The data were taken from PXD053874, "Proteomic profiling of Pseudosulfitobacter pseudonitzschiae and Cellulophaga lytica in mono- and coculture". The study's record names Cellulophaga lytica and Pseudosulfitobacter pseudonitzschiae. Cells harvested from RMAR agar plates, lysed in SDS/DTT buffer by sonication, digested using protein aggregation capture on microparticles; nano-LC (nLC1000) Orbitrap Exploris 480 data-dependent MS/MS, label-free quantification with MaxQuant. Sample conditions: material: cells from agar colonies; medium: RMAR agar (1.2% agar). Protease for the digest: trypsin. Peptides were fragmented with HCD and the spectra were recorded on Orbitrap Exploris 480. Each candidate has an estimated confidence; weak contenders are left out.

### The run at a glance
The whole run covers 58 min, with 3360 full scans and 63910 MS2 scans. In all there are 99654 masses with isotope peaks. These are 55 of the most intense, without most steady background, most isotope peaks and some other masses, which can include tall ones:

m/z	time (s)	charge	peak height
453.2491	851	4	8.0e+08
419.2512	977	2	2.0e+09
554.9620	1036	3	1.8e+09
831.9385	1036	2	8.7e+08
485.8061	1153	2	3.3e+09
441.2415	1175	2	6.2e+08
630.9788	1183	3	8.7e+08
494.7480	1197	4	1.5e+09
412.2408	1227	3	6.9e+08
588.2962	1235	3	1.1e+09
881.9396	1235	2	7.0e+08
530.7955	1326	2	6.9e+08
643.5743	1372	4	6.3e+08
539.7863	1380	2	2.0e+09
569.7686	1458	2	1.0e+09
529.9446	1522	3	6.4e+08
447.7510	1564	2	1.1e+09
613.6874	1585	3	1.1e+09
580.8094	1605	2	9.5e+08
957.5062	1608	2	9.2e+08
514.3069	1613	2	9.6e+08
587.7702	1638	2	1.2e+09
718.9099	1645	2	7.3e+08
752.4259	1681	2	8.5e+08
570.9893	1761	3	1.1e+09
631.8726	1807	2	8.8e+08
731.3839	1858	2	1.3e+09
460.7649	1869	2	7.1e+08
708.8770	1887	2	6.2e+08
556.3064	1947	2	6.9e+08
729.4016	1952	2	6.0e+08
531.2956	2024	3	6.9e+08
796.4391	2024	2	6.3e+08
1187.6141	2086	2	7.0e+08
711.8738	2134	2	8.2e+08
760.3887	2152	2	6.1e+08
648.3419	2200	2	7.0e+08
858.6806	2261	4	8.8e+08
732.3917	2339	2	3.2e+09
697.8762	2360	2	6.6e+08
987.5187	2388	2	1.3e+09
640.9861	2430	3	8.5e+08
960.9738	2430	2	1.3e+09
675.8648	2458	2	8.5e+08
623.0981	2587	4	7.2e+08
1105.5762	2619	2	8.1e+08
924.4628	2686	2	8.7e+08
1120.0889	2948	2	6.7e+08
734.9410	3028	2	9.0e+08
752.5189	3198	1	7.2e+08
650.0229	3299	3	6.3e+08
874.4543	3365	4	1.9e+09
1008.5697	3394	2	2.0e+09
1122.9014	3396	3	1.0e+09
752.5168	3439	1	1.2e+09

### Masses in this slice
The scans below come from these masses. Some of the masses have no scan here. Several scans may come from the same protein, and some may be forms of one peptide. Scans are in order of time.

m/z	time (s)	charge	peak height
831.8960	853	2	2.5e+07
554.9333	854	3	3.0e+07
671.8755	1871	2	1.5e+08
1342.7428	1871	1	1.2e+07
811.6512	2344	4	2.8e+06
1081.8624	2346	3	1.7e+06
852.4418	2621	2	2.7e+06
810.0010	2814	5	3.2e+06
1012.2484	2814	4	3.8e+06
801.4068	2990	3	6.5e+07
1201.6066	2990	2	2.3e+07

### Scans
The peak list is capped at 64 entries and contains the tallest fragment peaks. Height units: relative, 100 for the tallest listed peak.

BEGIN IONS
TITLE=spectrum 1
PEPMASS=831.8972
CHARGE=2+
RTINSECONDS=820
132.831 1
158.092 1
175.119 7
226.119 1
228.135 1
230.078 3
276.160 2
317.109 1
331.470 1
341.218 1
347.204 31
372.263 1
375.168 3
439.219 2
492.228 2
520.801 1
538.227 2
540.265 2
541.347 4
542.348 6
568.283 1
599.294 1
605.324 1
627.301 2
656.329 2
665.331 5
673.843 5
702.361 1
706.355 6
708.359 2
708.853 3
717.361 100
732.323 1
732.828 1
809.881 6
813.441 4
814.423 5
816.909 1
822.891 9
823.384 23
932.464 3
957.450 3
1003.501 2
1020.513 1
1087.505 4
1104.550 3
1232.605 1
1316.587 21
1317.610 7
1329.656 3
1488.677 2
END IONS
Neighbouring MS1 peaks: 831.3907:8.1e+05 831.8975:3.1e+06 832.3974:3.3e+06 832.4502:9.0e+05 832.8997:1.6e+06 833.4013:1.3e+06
Sequence: NDSPQTASRPFDATR
How sure: good, 90%
Other candidates: -
Protein: 3-oxoacyl-[acyl-carrier-protein] synthase 2 (Celly_1253, F0RGQ2)
Assigned peaks:
| m/z | ion |
|---|---|
| 175.12 | y1 +R |
| 347.20 | y3 +AT |
| 706.36 | y6 +PFD |
| 1020.51 | y9 +ASR |
| 673.84 | y12++ +PQT |
| 717.36 | y13++ +S |
| 230.08 | b2 +ND |
| 317.11 | b3 +S |
| 957.45 | b9 |
| 1316.59 | b12 +PFD |
| 1488.68 | b14 +AT |
| 158.09 | y1-NH3 |
| 932.46 | y8-NH3 |
| 1003.50 | y9-NH3 |
| 1104.55 | y10-NH3 |
| 1232.61 | y11-NH3 |
| 1329.66 | y12-NH3 |
| 665.33 | y12-NH3++ |
| 708.36 | y13-H2O++ |
| 708.85 | y13-NH3++ |
| 822.89 | precursor-H2O++ |
| 823.38 | precursor-NH3++ |
| 226.12 | int PQ |

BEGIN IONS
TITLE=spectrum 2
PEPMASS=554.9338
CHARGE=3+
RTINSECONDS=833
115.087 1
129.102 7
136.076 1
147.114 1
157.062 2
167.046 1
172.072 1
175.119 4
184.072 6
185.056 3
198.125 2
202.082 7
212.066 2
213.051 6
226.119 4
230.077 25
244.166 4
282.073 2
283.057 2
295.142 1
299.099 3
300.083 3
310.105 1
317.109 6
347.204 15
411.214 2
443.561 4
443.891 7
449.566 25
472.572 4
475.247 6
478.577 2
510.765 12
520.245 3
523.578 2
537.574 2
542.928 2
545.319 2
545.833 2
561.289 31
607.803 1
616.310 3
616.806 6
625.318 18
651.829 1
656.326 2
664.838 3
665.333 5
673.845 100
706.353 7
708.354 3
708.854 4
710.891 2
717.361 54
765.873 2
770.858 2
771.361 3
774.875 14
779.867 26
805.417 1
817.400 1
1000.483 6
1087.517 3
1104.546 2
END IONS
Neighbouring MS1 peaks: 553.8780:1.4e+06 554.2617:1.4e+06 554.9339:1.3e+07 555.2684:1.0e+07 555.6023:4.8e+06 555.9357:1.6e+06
The same neutral mass as scan 1, in a different charge state and at about the same time. Shared peaks include that scan's b2, b3, y1, y3, y6, y12++ and y13++.
Sequence: NDSPQTASRPFDATR
How sure: firm, 99%
Other candidates: -
Protein: 3-oxoacyl-[acyl-carrier-protein] synthase 2 (Celly_1253, F0RGQ2)
Assigned peaks:
| m/z | ion |
|---|---|
| 175.12 | y1 +R |
| 347.20 | y3 +AT |
| 706.35 | y6 +PFD |
| 475.25 | y8++ +SR |
| 510.77 | y9++ +A |
| 561.29 | y10++ +T |
| 625.32 | y11++ +Q |
| 673.85 | y12++ +P |
| 449.57 | y12+++ |
| 717.36 | y13++ +S |
| 478.58 | y13+++ |
| 774.88 | y14++ +D |
| 230.08 | b2 +ND |
| 317.11 | b3 +S |
| 1104.55 | y10-NH3 |
| 616.31 | y11-H2O++ |
| 616.81 | y11-NH3++ |
| 664.84 | y12-H2O++ |
| 665.33 | y12-NH3++ |
| 708.35 | y13-H2O++ |
| 708.85 | y13-NH3++ |
| 765.87 | y14-H2O++ |
| 212.07 | b2-H2O |
| 213.05 | b2-NH3 |
| 299.10 | b3-H2O |
| 300.08 | b3-NH3 |
| 202.08 | a2 |
| 198.13 | int PQ-CO |
| 226.12 | int PQ |

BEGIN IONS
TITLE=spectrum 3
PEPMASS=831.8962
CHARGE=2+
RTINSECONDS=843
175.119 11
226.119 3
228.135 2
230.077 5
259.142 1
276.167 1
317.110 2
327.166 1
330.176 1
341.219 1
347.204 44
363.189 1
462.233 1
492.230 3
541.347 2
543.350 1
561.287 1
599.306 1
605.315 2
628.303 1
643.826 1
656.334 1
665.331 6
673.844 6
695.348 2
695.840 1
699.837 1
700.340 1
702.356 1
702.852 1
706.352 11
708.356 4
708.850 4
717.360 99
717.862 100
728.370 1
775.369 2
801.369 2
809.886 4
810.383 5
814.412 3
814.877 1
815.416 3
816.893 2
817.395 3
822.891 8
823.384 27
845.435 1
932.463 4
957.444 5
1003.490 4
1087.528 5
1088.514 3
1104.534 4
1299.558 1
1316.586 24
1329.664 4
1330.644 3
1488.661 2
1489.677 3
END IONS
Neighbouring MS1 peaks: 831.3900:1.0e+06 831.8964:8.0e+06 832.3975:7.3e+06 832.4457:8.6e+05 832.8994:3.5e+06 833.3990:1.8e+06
The same neutral mass as scan 2, at another charge and at about the same time. The peaks in common include scan 2's b2, b3, y1, y3, y6, y10++, y12++ and y13++.
Sequence: NDSPQTASRPFDATR
How sure: firm, 99%
Other candidates: -
Protein: 3-oxoacyl-[acyl-carrier-protein] synthase 2 (Celly_1253, F0RGQ2)
Assigned peaks:
| m/z | ion |
|---|---|
| 175.12 | y1 +R |
| 276.17 | y2 +T |
| 347.20 | y3 +A |
| 462.23 | y4 +D |
| 706.35 | y6 +PF |
| 561.29 | y10++ |
| 673.84 | y12++ +PQ |
| 717.36 | y13++ +S |
| 230.08 | b2 +ND |
| 317.11 | b3 +S |
| 957.44 | b9 |
| 1316.59 | b12 +PFD |
| 1488.66 | b14 +AT |
| 259.14 | y2-NH3 |
| 330.18 | y3-NH3 |
| 932.46 | y8-NH3 |
| 1003.49 | y9-NH3 |
| 1104.53 | y10-NH3 |
| 1329.66 | y12-NH3 |
| 665.33 | y12-NH3++ |
| 708.36 | y13-H2O++ |
| 708.85 | y13-NH3++ |
| 1299.56 | b12-NH3 |
| 822.89 | precursor-H2O++ |
| 823.38 | precursor-NH3++ |
| 226.12 | int PQ |
| 327.17 | int PQT |
| 717.86 | y13++ 13C |
| 1489.68 | b14 13C |

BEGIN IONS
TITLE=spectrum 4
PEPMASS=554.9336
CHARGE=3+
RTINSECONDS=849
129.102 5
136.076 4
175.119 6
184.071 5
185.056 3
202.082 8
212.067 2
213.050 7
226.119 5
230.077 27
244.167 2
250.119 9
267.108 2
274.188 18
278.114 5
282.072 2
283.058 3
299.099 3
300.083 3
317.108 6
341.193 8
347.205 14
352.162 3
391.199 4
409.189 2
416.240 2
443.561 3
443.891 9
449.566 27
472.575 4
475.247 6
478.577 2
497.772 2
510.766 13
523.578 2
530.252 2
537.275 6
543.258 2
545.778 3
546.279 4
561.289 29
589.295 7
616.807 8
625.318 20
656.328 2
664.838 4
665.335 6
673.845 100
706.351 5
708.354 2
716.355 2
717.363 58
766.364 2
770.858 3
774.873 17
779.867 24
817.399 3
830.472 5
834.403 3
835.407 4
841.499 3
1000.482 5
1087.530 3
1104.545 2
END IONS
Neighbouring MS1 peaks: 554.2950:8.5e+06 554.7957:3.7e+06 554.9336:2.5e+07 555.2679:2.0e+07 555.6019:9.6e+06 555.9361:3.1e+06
Same precursor as scan 2 and at about the same time. Shared peaks include that scan's y9++, y10++, y11++, y12++, y12+++, y13++, y13+++ and y14++.
Sequence: NDSPQTASRPFDATR
How sure: firm, 99%
Other candidates: -
Protein: 3-oxoacyl-[acyl-carrier-protein] synthase 2 (Celly_1253, F0RGQ2)
Assigned peaks:
| m/z | ion |
|---|---|
| 175.12 | y1 +R |
| 347.21 | y3 +AT |
| 706.35 | y6 +PFD |
| 475.25 | y8++ +SR |
| 510.77 | y9++ +A |
| 561.29 | y10++ +T |
| 625.32 | y11++ +Q |
| 673.85 | y12++ +P |
| 449.57 | y12+++ |
| 717.36 | y13++ +S |
| 478.58 | y13+++ |
| 774.87 | y14++ +D |
| 230.08 | b2 +ND |
| 317.11 | b3 +S |
| 1104.55 | y10-NH3 |
| 616.81 | y11-NH3++ |
| 664.84 | y12-H2O++ |
| 665.34 | y12-NH3++ |
| 708.35 | y13-H2O++ |
| 766.36 | y14-NH3++ |
| 212.07 | b2-H2O |
| 213.05 | b2-NH3 |
| 299.10 | b3-H2O |
| 300.08 | b3-NH3 |
| 202.08 | a2 |
| 226.12 | int PQ |
| 341.19 | int SRP |
Probably co-isolated: NYLKAEDVR, 2+, precursor 554.29. Ions: y2 274.19, b2 278.11, b3 391.20, y5 589.30, y7 830.47, b7 834.40

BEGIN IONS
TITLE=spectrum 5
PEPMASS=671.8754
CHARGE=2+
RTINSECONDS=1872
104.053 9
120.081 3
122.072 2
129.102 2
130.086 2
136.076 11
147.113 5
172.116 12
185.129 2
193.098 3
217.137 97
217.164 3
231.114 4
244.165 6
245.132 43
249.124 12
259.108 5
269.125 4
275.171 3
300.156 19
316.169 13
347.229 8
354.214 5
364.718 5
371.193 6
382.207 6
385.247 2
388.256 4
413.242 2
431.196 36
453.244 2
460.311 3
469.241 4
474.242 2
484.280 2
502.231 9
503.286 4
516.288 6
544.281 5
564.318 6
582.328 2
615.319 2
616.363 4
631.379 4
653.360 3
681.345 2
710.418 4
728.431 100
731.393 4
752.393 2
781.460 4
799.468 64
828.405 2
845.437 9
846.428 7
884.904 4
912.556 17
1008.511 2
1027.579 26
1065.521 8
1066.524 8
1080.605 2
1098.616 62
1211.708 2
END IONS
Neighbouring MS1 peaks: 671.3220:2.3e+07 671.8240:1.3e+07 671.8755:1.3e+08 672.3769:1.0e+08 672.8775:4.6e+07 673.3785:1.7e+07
Sequence: MIADIAPGNISIK
How sure: firm, 99%
Other candidates: -
Protein: 3-oxoacyl-[acyl-carrier-protein] synthase 2 (Celly_1253, F0RGQ2)
Assigned peaks:
| m/z | ion |
|---|---|
| 147.11 | y1 +K |
| 347.23 | y3 +SI |
| 460.31 | y4 +I |
| 631.38 | y6 +GN |
| 728.43 | y7 +P |
| 364.72 | y7++ |
| 799.47 | y8 +A |
| 912.56 | y9 +I |
| 1027.58 | y10 +D |
| 1098.62 | y11 +A |
| 1211.71 | y12 +I |
| 245.13 | b2 +MI |
| 316.17 | b3 +A |
| 431.20 | b4 +D |
| 544.28 | b5 +I |
| 615.32 | b6 +A |
| 129.10 | y1-H2O |
| 130.09 | y1-NH3 |
| 710.42 | y7-H2O |
| 781.46 | y8-H2O |
| 1080.61 | y11-H2O |
| 1066.52 | b11-NH3 |
| 217.14 | a2 |
| 516.29 | a5 |
| 185.13 | int IA |
| 269.13 | int PGN |
| 300.16 | int IAD |
| 371.19 | int ADIA |
| 382.21 | int PGNI |
| 413.24 | int IADI |
| 469.24 | int PGNIS |
| 582.33 | int PGNISI |
| 104.05 | imm M |
Probably co-isolated: EFGYNDLDLGAK, 2+, precursor 671.32. Ions: y3 275.17, y4 388.26, y5 503.29, y6 616.36, y7 731.39, y8 845.44, y10 1065.52

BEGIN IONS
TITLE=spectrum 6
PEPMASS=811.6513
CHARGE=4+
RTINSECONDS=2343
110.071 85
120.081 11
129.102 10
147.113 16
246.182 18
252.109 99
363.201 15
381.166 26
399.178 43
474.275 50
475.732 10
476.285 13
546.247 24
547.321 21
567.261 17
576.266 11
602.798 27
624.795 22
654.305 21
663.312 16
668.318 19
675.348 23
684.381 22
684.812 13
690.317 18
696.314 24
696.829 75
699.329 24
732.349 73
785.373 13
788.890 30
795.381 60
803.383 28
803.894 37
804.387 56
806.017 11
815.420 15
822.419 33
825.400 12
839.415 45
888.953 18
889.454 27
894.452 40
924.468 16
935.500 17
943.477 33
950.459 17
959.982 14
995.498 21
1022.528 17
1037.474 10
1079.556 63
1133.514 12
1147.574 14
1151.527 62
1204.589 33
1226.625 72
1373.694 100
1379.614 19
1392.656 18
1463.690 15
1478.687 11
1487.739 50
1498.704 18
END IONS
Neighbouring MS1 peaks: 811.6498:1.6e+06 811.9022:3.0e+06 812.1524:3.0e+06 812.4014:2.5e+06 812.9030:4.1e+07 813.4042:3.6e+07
Sequence: LGHC[+71.0371]DVVVTGGSEAAVTIAGMGGFGAMHALSTR
How sure: good, 90%
Other candidates: -
Protein: 3-oxoacyl-[acyl-carrier-protein] synthase 2 (Celly_1253, F0RGQ2)
Assigned peaks:
| m/z | ion |
|---|---|
| 363.20 | y3 +STR |
| 476.29 | y4 +L |
| 547.32 | y5 +A |
| 684.38 | y6 +H |
| 815.42 | y7 +M |
| 943.48 | y9 +GA |
| 1147.57 | y11 +GF |
| 1204.59 | y12 +G |
| 602.80 | y12++ |
| 668.32 | y13++ +M |
| 1392.66 | y14 +G |
| 696.83 | y14++ |
| 1463.69 | y15 +A |
| 732.35 | y15++ |
| 788.89 | y16++ +I |
| 839.42 | y17++ +T |
| 888.95 | y18++ +V |
| 924.47 | y19++ +A |
| 959.98 | y20++ +A |
| 696.31 | b6 |
| 795.38 | b7 +V |
| 894.45 | b8 +V |
| 995.50 | b9 +T |
| 663.31 | b13++ |
| 654.31 | b13-H2O++ |
| 825.40 | b17-H2O++ |
| 110.07 | imm H |
| 120.08 | imm F |
| 889.45 | y18++ 13C |

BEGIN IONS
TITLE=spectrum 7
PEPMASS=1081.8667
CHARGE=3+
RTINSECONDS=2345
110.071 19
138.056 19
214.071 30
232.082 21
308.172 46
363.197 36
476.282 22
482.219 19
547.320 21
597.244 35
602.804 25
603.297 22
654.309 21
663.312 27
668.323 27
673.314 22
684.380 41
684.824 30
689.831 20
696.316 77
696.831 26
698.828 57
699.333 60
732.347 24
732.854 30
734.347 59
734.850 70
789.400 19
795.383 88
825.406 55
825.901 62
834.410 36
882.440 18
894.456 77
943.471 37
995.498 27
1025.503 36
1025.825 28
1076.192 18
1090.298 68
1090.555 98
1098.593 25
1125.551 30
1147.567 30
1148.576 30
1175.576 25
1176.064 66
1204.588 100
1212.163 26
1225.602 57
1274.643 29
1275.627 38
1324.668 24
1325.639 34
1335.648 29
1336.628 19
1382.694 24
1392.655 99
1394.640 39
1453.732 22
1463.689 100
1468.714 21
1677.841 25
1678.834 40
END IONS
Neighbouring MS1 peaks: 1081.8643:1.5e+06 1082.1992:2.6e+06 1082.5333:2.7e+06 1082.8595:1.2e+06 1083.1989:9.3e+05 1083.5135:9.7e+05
The same neutral mass as scan 6, at another charge and at about the same time. Shared peaks include that scan's y11, y12, y12++, y13++, y14, y14++, y15 and y15++.
Sequence: LGHC[+71.0371]DVVVTGGSEAAVTIAGMGGFGAMHALSTR
How sure: good, 90%
Other candidates: -
Protein: 3-oxoacyl-[acyl-carrier-protein] synthase 2 (Celly_1253, F0RGQ2)
Assigned peaks:
| m/z | ion |
|---|---|
| 363.20 | y3 +STR |
| 476.28 | y4 +L |
| 547.32 | y5 +A |
| 684.38 | y6 +H |
| 943.47 | y9 +GAM |
| 1090.56 | y10 +F |
| 1147.57 | y11 +G |
| 1204.59 | y12 +G |
| 602.80 | y12++ |
| 1335.65 | y13 +M |
| 668.32 | y13++ |
| 1392.66 | y14 +G |
| 696.83 | y14++ |
| 1463.69 | y15 +A |
| 732.35 | y15++ |
| 1677.84 | y17 +TI |
| 1175.58 | y25++ |
| 1274.64 | y27++ +VV |
| 1468.71 | y30++ +C[+71.0371]DV |
| 308.17 | b3 +LGH |
| 482.22 | b4 +C[+71.0371] |
| 597.24 | b5 +D |
| 696.32 | b6 +V |
| 795.38 | b7 +V |
| 894.46 | b8 +V |
| 995.50 | b9 +T |
| 1325.64 | b13 |
| 663.31 | b13++ |
| 698.83 | b14++ +A |
| 734.35 | b15++ +A |
| 834.41 | b17++ +VT |
| 654.31 | b13-H2O++ |
| 689.83 | b14-H2O++ |
| 825.41 | b17-H2O++ |
| 1076.19 | precursor-NH3+++ |
| 110.07 | imm H |
| 699.33 | b14++ 13C |
| 732.85 | y15++ 13C |
| 734.85 | b15++ 13C |
| 825.90 | b17-H2O++ 13C |
| 1148.58 | y11 13C |
| 1678.83 | y17 13C |

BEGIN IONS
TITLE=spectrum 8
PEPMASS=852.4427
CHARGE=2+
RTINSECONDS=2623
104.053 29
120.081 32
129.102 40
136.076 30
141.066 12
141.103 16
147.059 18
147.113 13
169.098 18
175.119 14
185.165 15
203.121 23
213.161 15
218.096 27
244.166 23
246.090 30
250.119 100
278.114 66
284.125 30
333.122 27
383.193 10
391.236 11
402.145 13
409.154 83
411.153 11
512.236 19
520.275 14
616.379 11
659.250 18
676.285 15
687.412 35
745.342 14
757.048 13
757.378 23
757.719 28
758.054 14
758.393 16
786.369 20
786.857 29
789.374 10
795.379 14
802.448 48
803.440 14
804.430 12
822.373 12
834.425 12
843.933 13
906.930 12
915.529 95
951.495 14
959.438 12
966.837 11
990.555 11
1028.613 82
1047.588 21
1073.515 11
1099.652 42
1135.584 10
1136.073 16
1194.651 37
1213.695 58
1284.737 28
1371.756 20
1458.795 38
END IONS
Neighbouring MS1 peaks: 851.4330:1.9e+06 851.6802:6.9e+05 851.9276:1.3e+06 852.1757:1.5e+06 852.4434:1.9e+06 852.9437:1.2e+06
Sequence: C[+71.0371]ASSANAIIDALNTIR
How sure: good, 90%
Other candidates: -
Protein: 3-oxoacyl-[acyl-carrier-protein] synthase 2 (Celly_1253, F0RGQ2)
Assigned peaks:
| m/z | ion |
|---|---|
| 175.12 | y1 +R |
| 616.38 | y5 |
| 687.41 | y6 +A |
| 802.45 | y7 +D |
| 915.53 | y8 +I |
| 1028.61 | y9 +I |
| 1099.65 | y10 +A |
| 1213.70 | y11 +N |
| 1284.74 | y12 +A |
| 1371.76 | y13 +S |
| 1458.80 | y14 +S |
| 246.09 | b2 +C[+71.0371]A |
| 333.12 | b3 +S |
| 676.29 | b7 |
| 402.15 | b4-H2O |
| 659.25 | b7-NH3 |
| 147.06 | a1 |
| 218.10 | a2 |
| 843.93 | precursor-NH3++ |

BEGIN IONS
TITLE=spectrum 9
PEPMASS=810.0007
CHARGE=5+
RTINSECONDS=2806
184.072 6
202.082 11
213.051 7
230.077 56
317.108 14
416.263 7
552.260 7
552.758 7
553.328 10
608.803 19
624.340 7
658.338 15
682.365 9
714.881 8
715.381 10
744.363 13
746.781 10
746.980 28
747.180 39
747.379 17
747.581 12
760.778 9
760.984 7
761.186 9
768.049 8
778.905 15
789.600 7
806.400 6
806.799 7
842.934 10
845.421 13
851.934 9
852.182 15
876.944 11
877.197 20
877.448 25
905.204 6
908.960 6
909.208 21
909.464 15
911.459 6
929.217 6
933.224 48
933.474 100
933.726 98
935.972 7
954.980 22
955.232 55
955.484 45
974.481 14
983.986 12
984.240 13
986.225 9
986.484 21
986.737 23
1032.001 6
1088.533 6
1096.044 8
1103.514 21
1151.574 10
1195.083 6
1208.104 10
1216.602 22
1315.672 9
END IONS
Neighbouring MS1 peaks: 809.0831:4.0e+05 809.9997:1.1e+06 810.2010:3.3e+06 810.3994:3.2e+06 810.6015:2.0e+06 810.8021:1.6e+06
Sequence: NDSPQTASRPFDATRDGFVLGEGAGALVLEEYEHAVAR
How sure: good, 90%
Other candidates: -
Protein: 3-oxoacyl-[acyl-carrier-protein] synthase 2 (Celly_1253, F0RGQ2)
Assigned peaks:
| m/z | ion |
|---|---|
| 416.26 | y4 |
| 553.33 | y5 +H |
| 682.37 | y6 +E |
| 845.42 | y7 +Y |
| 974.48 | y8 +E |
| 1103.51 | y9 +E |
| 552.26 | y9++ |
| 1216.60 | y10 +L |
| 608.80 | y10++ |
| 1315.67 | y11 +V |
| 658.34 | y11++ |
| 714.88 | y12++ +L |
| 778.91 | y14++ +GA |
| 842.93 | y16++ +GA |
| 935.97 | y18++ +GE |
| 746.78 | y35^5 |
| 230.08 | b2 +ND |
| 317.11 | b3 +S |
| 1032.00 | b19++ |
| 1088.53 | b20++ +L |
| 983.99 | y19-NH3++ |
| 213.05 | b2-NH3 |
| 202.08 | a2 |
| 806.40 | precursor-H2O^5 |
| 552.76 | y9++ 13C |
| 715.38 | y12++ 13C |
| 746.98 | y35^5 13C |
| 747.18 | y35^5 13C2 |
| 747.38 | y35^5 13C3 |

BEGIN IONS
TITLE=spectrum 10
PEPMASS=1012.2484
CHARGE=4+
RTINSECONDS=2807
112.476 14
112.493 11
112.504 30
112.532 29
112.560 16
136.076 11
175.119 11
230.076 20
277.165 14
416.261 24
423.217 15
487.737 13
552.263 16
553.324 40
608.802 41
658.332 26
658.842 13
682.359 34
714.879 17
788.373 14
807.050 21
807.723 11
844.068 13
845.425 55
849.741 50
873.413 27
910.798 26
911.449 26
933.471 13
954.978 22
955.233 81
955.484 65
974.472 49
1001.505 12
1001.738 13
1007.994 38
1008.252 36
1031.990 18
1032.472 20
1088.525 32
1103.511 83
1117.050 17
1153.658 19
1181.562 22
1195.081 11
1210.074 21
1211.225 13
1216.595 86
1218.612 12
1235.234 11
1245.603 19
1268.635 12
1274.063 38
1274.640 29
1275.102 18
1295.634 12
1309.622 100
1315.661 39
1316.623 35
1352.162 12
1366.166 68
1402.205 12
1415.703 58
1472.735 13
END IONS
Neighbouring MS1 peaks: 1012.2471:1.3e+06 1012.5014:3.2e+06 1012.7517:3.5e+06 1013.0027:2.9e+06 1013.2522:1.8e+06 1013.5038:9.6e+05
The same neutral mass as scan 9, at another charge and at about the same time. The peaks in common include that scan's y8, y9, y9++, y10, y10++, y11, y11++ and y12++.
Sequence: NDSPQTASRPFDATRDGFVLGEGAGALVLEEYEHAVAR
How sure: firm, 99%
Other candidates: -
Protein: 3-oxoacyl-[acyl-carrier-protein] synthase 2 (Celly_1253, F0RGQ2)
Assigned peaks:
| m/z | ion |
|---|---|
| 175.12 | y1 +R |
| 416.26 | y4 +AVA |
| 553.32 | y5 +H |
| 277.17 | y5++ |
| 682.36 | y6 +E |
| 845.43 | y7 +Y |
| 423.22 | y7++ |
| 974.47 | y8 +E |
| 487.74 | y8++ |
| 1103.51 | y9 +E |
| 552.26 | y9++ |
| 1216.60 | y10 +L |
| 608.80 | y10++ |
| 1315.66 | y11 +V |
| 658.33 | y11++ |
| 714.88 | y12++ +L |
| 910.80 | y26+++ |
| 954.98 | y36++++ |
| 230.08 | b2 +ND |
| 1031.99 | b19++ |
| 1088.53 | b20++ +L |
| 1117.05 | b21++ +G |
| 1181.56 | b22++ +E |
| 1210.07 | b23++ +G |
| 807.05 | b23+++ |
| 1245.60 | b24++ +A |
| 849.74 | b25+++ +G |
| 1309.62 | b26++ +A |
| 873.41 | b26+++ |
| 1366.17 | b27++ +L |
| 1415.70 | b28++ +V |
| 1007.99 | precursor-NH3++++ |
| 136.08 | imm Y |
| 955.23 | y36++++ 13C |
| 955.48 | y36++++ 13C2 |
| 1008.25 | precursor-NH3++++ 13C |

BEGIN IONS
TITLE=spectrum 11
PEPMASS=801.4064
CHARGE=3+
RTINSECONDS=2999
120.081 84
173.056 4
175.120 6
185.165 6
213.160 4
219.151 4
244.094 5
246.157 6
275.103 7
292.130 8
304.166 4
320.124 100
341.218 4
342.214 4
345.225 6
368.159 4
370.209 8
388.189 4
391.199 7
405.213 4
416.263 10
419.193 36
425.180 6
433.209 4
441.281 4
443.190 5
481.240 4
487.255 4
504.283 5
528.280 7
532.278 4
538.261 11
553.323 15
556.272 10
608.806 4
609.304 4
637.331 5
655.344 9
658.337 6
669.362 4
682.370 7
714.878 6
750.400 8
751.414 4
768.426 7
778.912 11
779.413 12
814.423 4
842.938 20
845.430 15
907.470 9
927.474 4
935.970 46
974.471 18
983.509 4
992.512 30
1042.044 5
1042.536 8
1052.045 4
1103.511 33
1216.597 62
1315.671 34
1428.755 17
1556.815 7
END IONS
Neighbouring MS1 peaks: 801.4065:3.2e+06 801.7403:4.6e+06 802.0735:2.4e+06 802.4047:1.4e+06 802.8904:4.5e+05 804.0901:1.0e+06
Against scan 10, the neutral mass is about 1643.77 Da lighter. The peaks in common include that scan's y6, y7, y9, y10, y10++, y11, y11++ and y12++.
Sequence: DGFVLGEGAGALVLEEYEHAVAR
How sure: firm, 99%
Other candidates: -
Protein: 3-oxoacyl-[acyl-carrier-protein] synthase 2 (Celly_1253, F0RGQ2)
Assigned peaks:
| m/z | ion |
|---|---|
| 175.12 | y1 +R |
| 246.16 | y2 +A |
| 345.23 | y3 +V |
| 416.26 | y4 +A |
| 553.32 | y5 +H |
| 682.37 | y6 +E |
| 845.43 | y7 +Y |
| 1103.51 | y9 +EE |
| 1216.60 | y10 +L |
| 608.81 | y10++ |
| 1315.67 | y11 +V |
| 658.34 | y11++ |
| 714.88 | y12++ +L |
| 750.40 | y13++ +A |
| 1556.82 | y14 +G |
| 778.91 | y14++ |
| 814.42 | y15++ +A |
| 842.94 | y16++ +G |
| 907.47 | y17++ +E |
| 935.97 | y18++ +G |
| 992.51 | y19++ +L |
| 1042.04 | y20++ +V |
| 173.06 | b2 +DG |
| 320.12 | b3 +F |
| 419.19 | b4 +V |
| 532.28 | b5 +L |
| 974.47 | b11 |
| 1428.76 | b15 |
| 983.51 | y19-H2O++ |
| 292.13 | a3 |
| 391.20 | a4 |
| 504.28 | a5 |
| 185.17 | int VL-CO |
| 213.16 | int VL |
| 244.09 | int GEG |
| 304.17 | int GFV |
| 341.22 | int GALV |
| 120.08 | imm F |
| 609.30 | y10++ 13C |
| 779.41 | y14++ 13C |

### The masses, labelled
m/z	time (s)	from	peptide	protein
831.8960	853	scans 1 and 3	NDSPQTASRPFDATR	3-oxoacyl-[acyl-carrier-protein] synthase 2 (F0RGQ2)
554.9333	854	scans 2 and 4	NDSPQTASRPFDATR	3-oxoacyl-[acyl-carrier-protein] synthase 2 (F0RGQ2)
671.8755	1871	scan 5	MIADIAPGNISIK	3-oxoacyl-[acyl-carrier-protein] synthase 2 (F0RGQ2)
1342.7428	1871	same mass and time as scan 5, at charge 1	MIADIAPGNISIK	3-oxoacyl-[acyl-carrier-protein] synthase 2 (F0RGQ2)
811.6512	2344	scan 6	LGHC[+71.0371]DVVVTGGSEAAVTIAGMGGFGAMHALSTR	3-oxoacyl-[acyl-carrier-protein] synthase 2 (F0RGQ2)
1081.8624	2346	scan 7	LGHC[+71.0371]DVVVTGGSEAAVTIAGMGGFGAMHALSTR	3-oxoacyl-[acyl-carrier-protein] synthase 2 (F0RGQ2)
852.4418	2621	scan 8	C[+71.0371]ASSANAIIDALNTIR	3-oxoacyl-[acyl-carrier-protein] synthase 2 (F0RGQ2)
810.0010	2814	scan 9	NDSPQTASRPFDATRDGFVLGEGAGALVLEEYEHAVAR	3-oxoacyl-[acyl-carrier-protein] synthase 2 (F0RGQ2)
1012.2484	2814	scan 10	NDSPQTASRPFDATRDGFVLGEGAGALVLEEYEHAVAR	3-oxoacyl-[acyl-carrier-protein] synthase 2 (F0RGQ2)
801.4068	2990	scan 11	DGFVLGEGAGALVLEEYEHAVAR	3-oxoacyl-[acyl-carrier-protein] synthase 2 (F0RGQ2)
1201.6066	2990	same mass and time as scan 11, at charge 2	DGFVLGEGAGALVLEEYEHAVAR	3-oxoacyl-[acyl-carrier-protein] synthase 2 (F0RGQ2)

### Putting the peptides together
- Scans 1, 2, 3, 4, 5, 6, 7, 8, 9, 10 and 11: 6 peptides of 3-oxoacyl-[acyl-carrier-protein] synthase 2 (Celly_1253, F0RGQ2). These scans cover residues 139-151 and 165-251 of its 416 residues.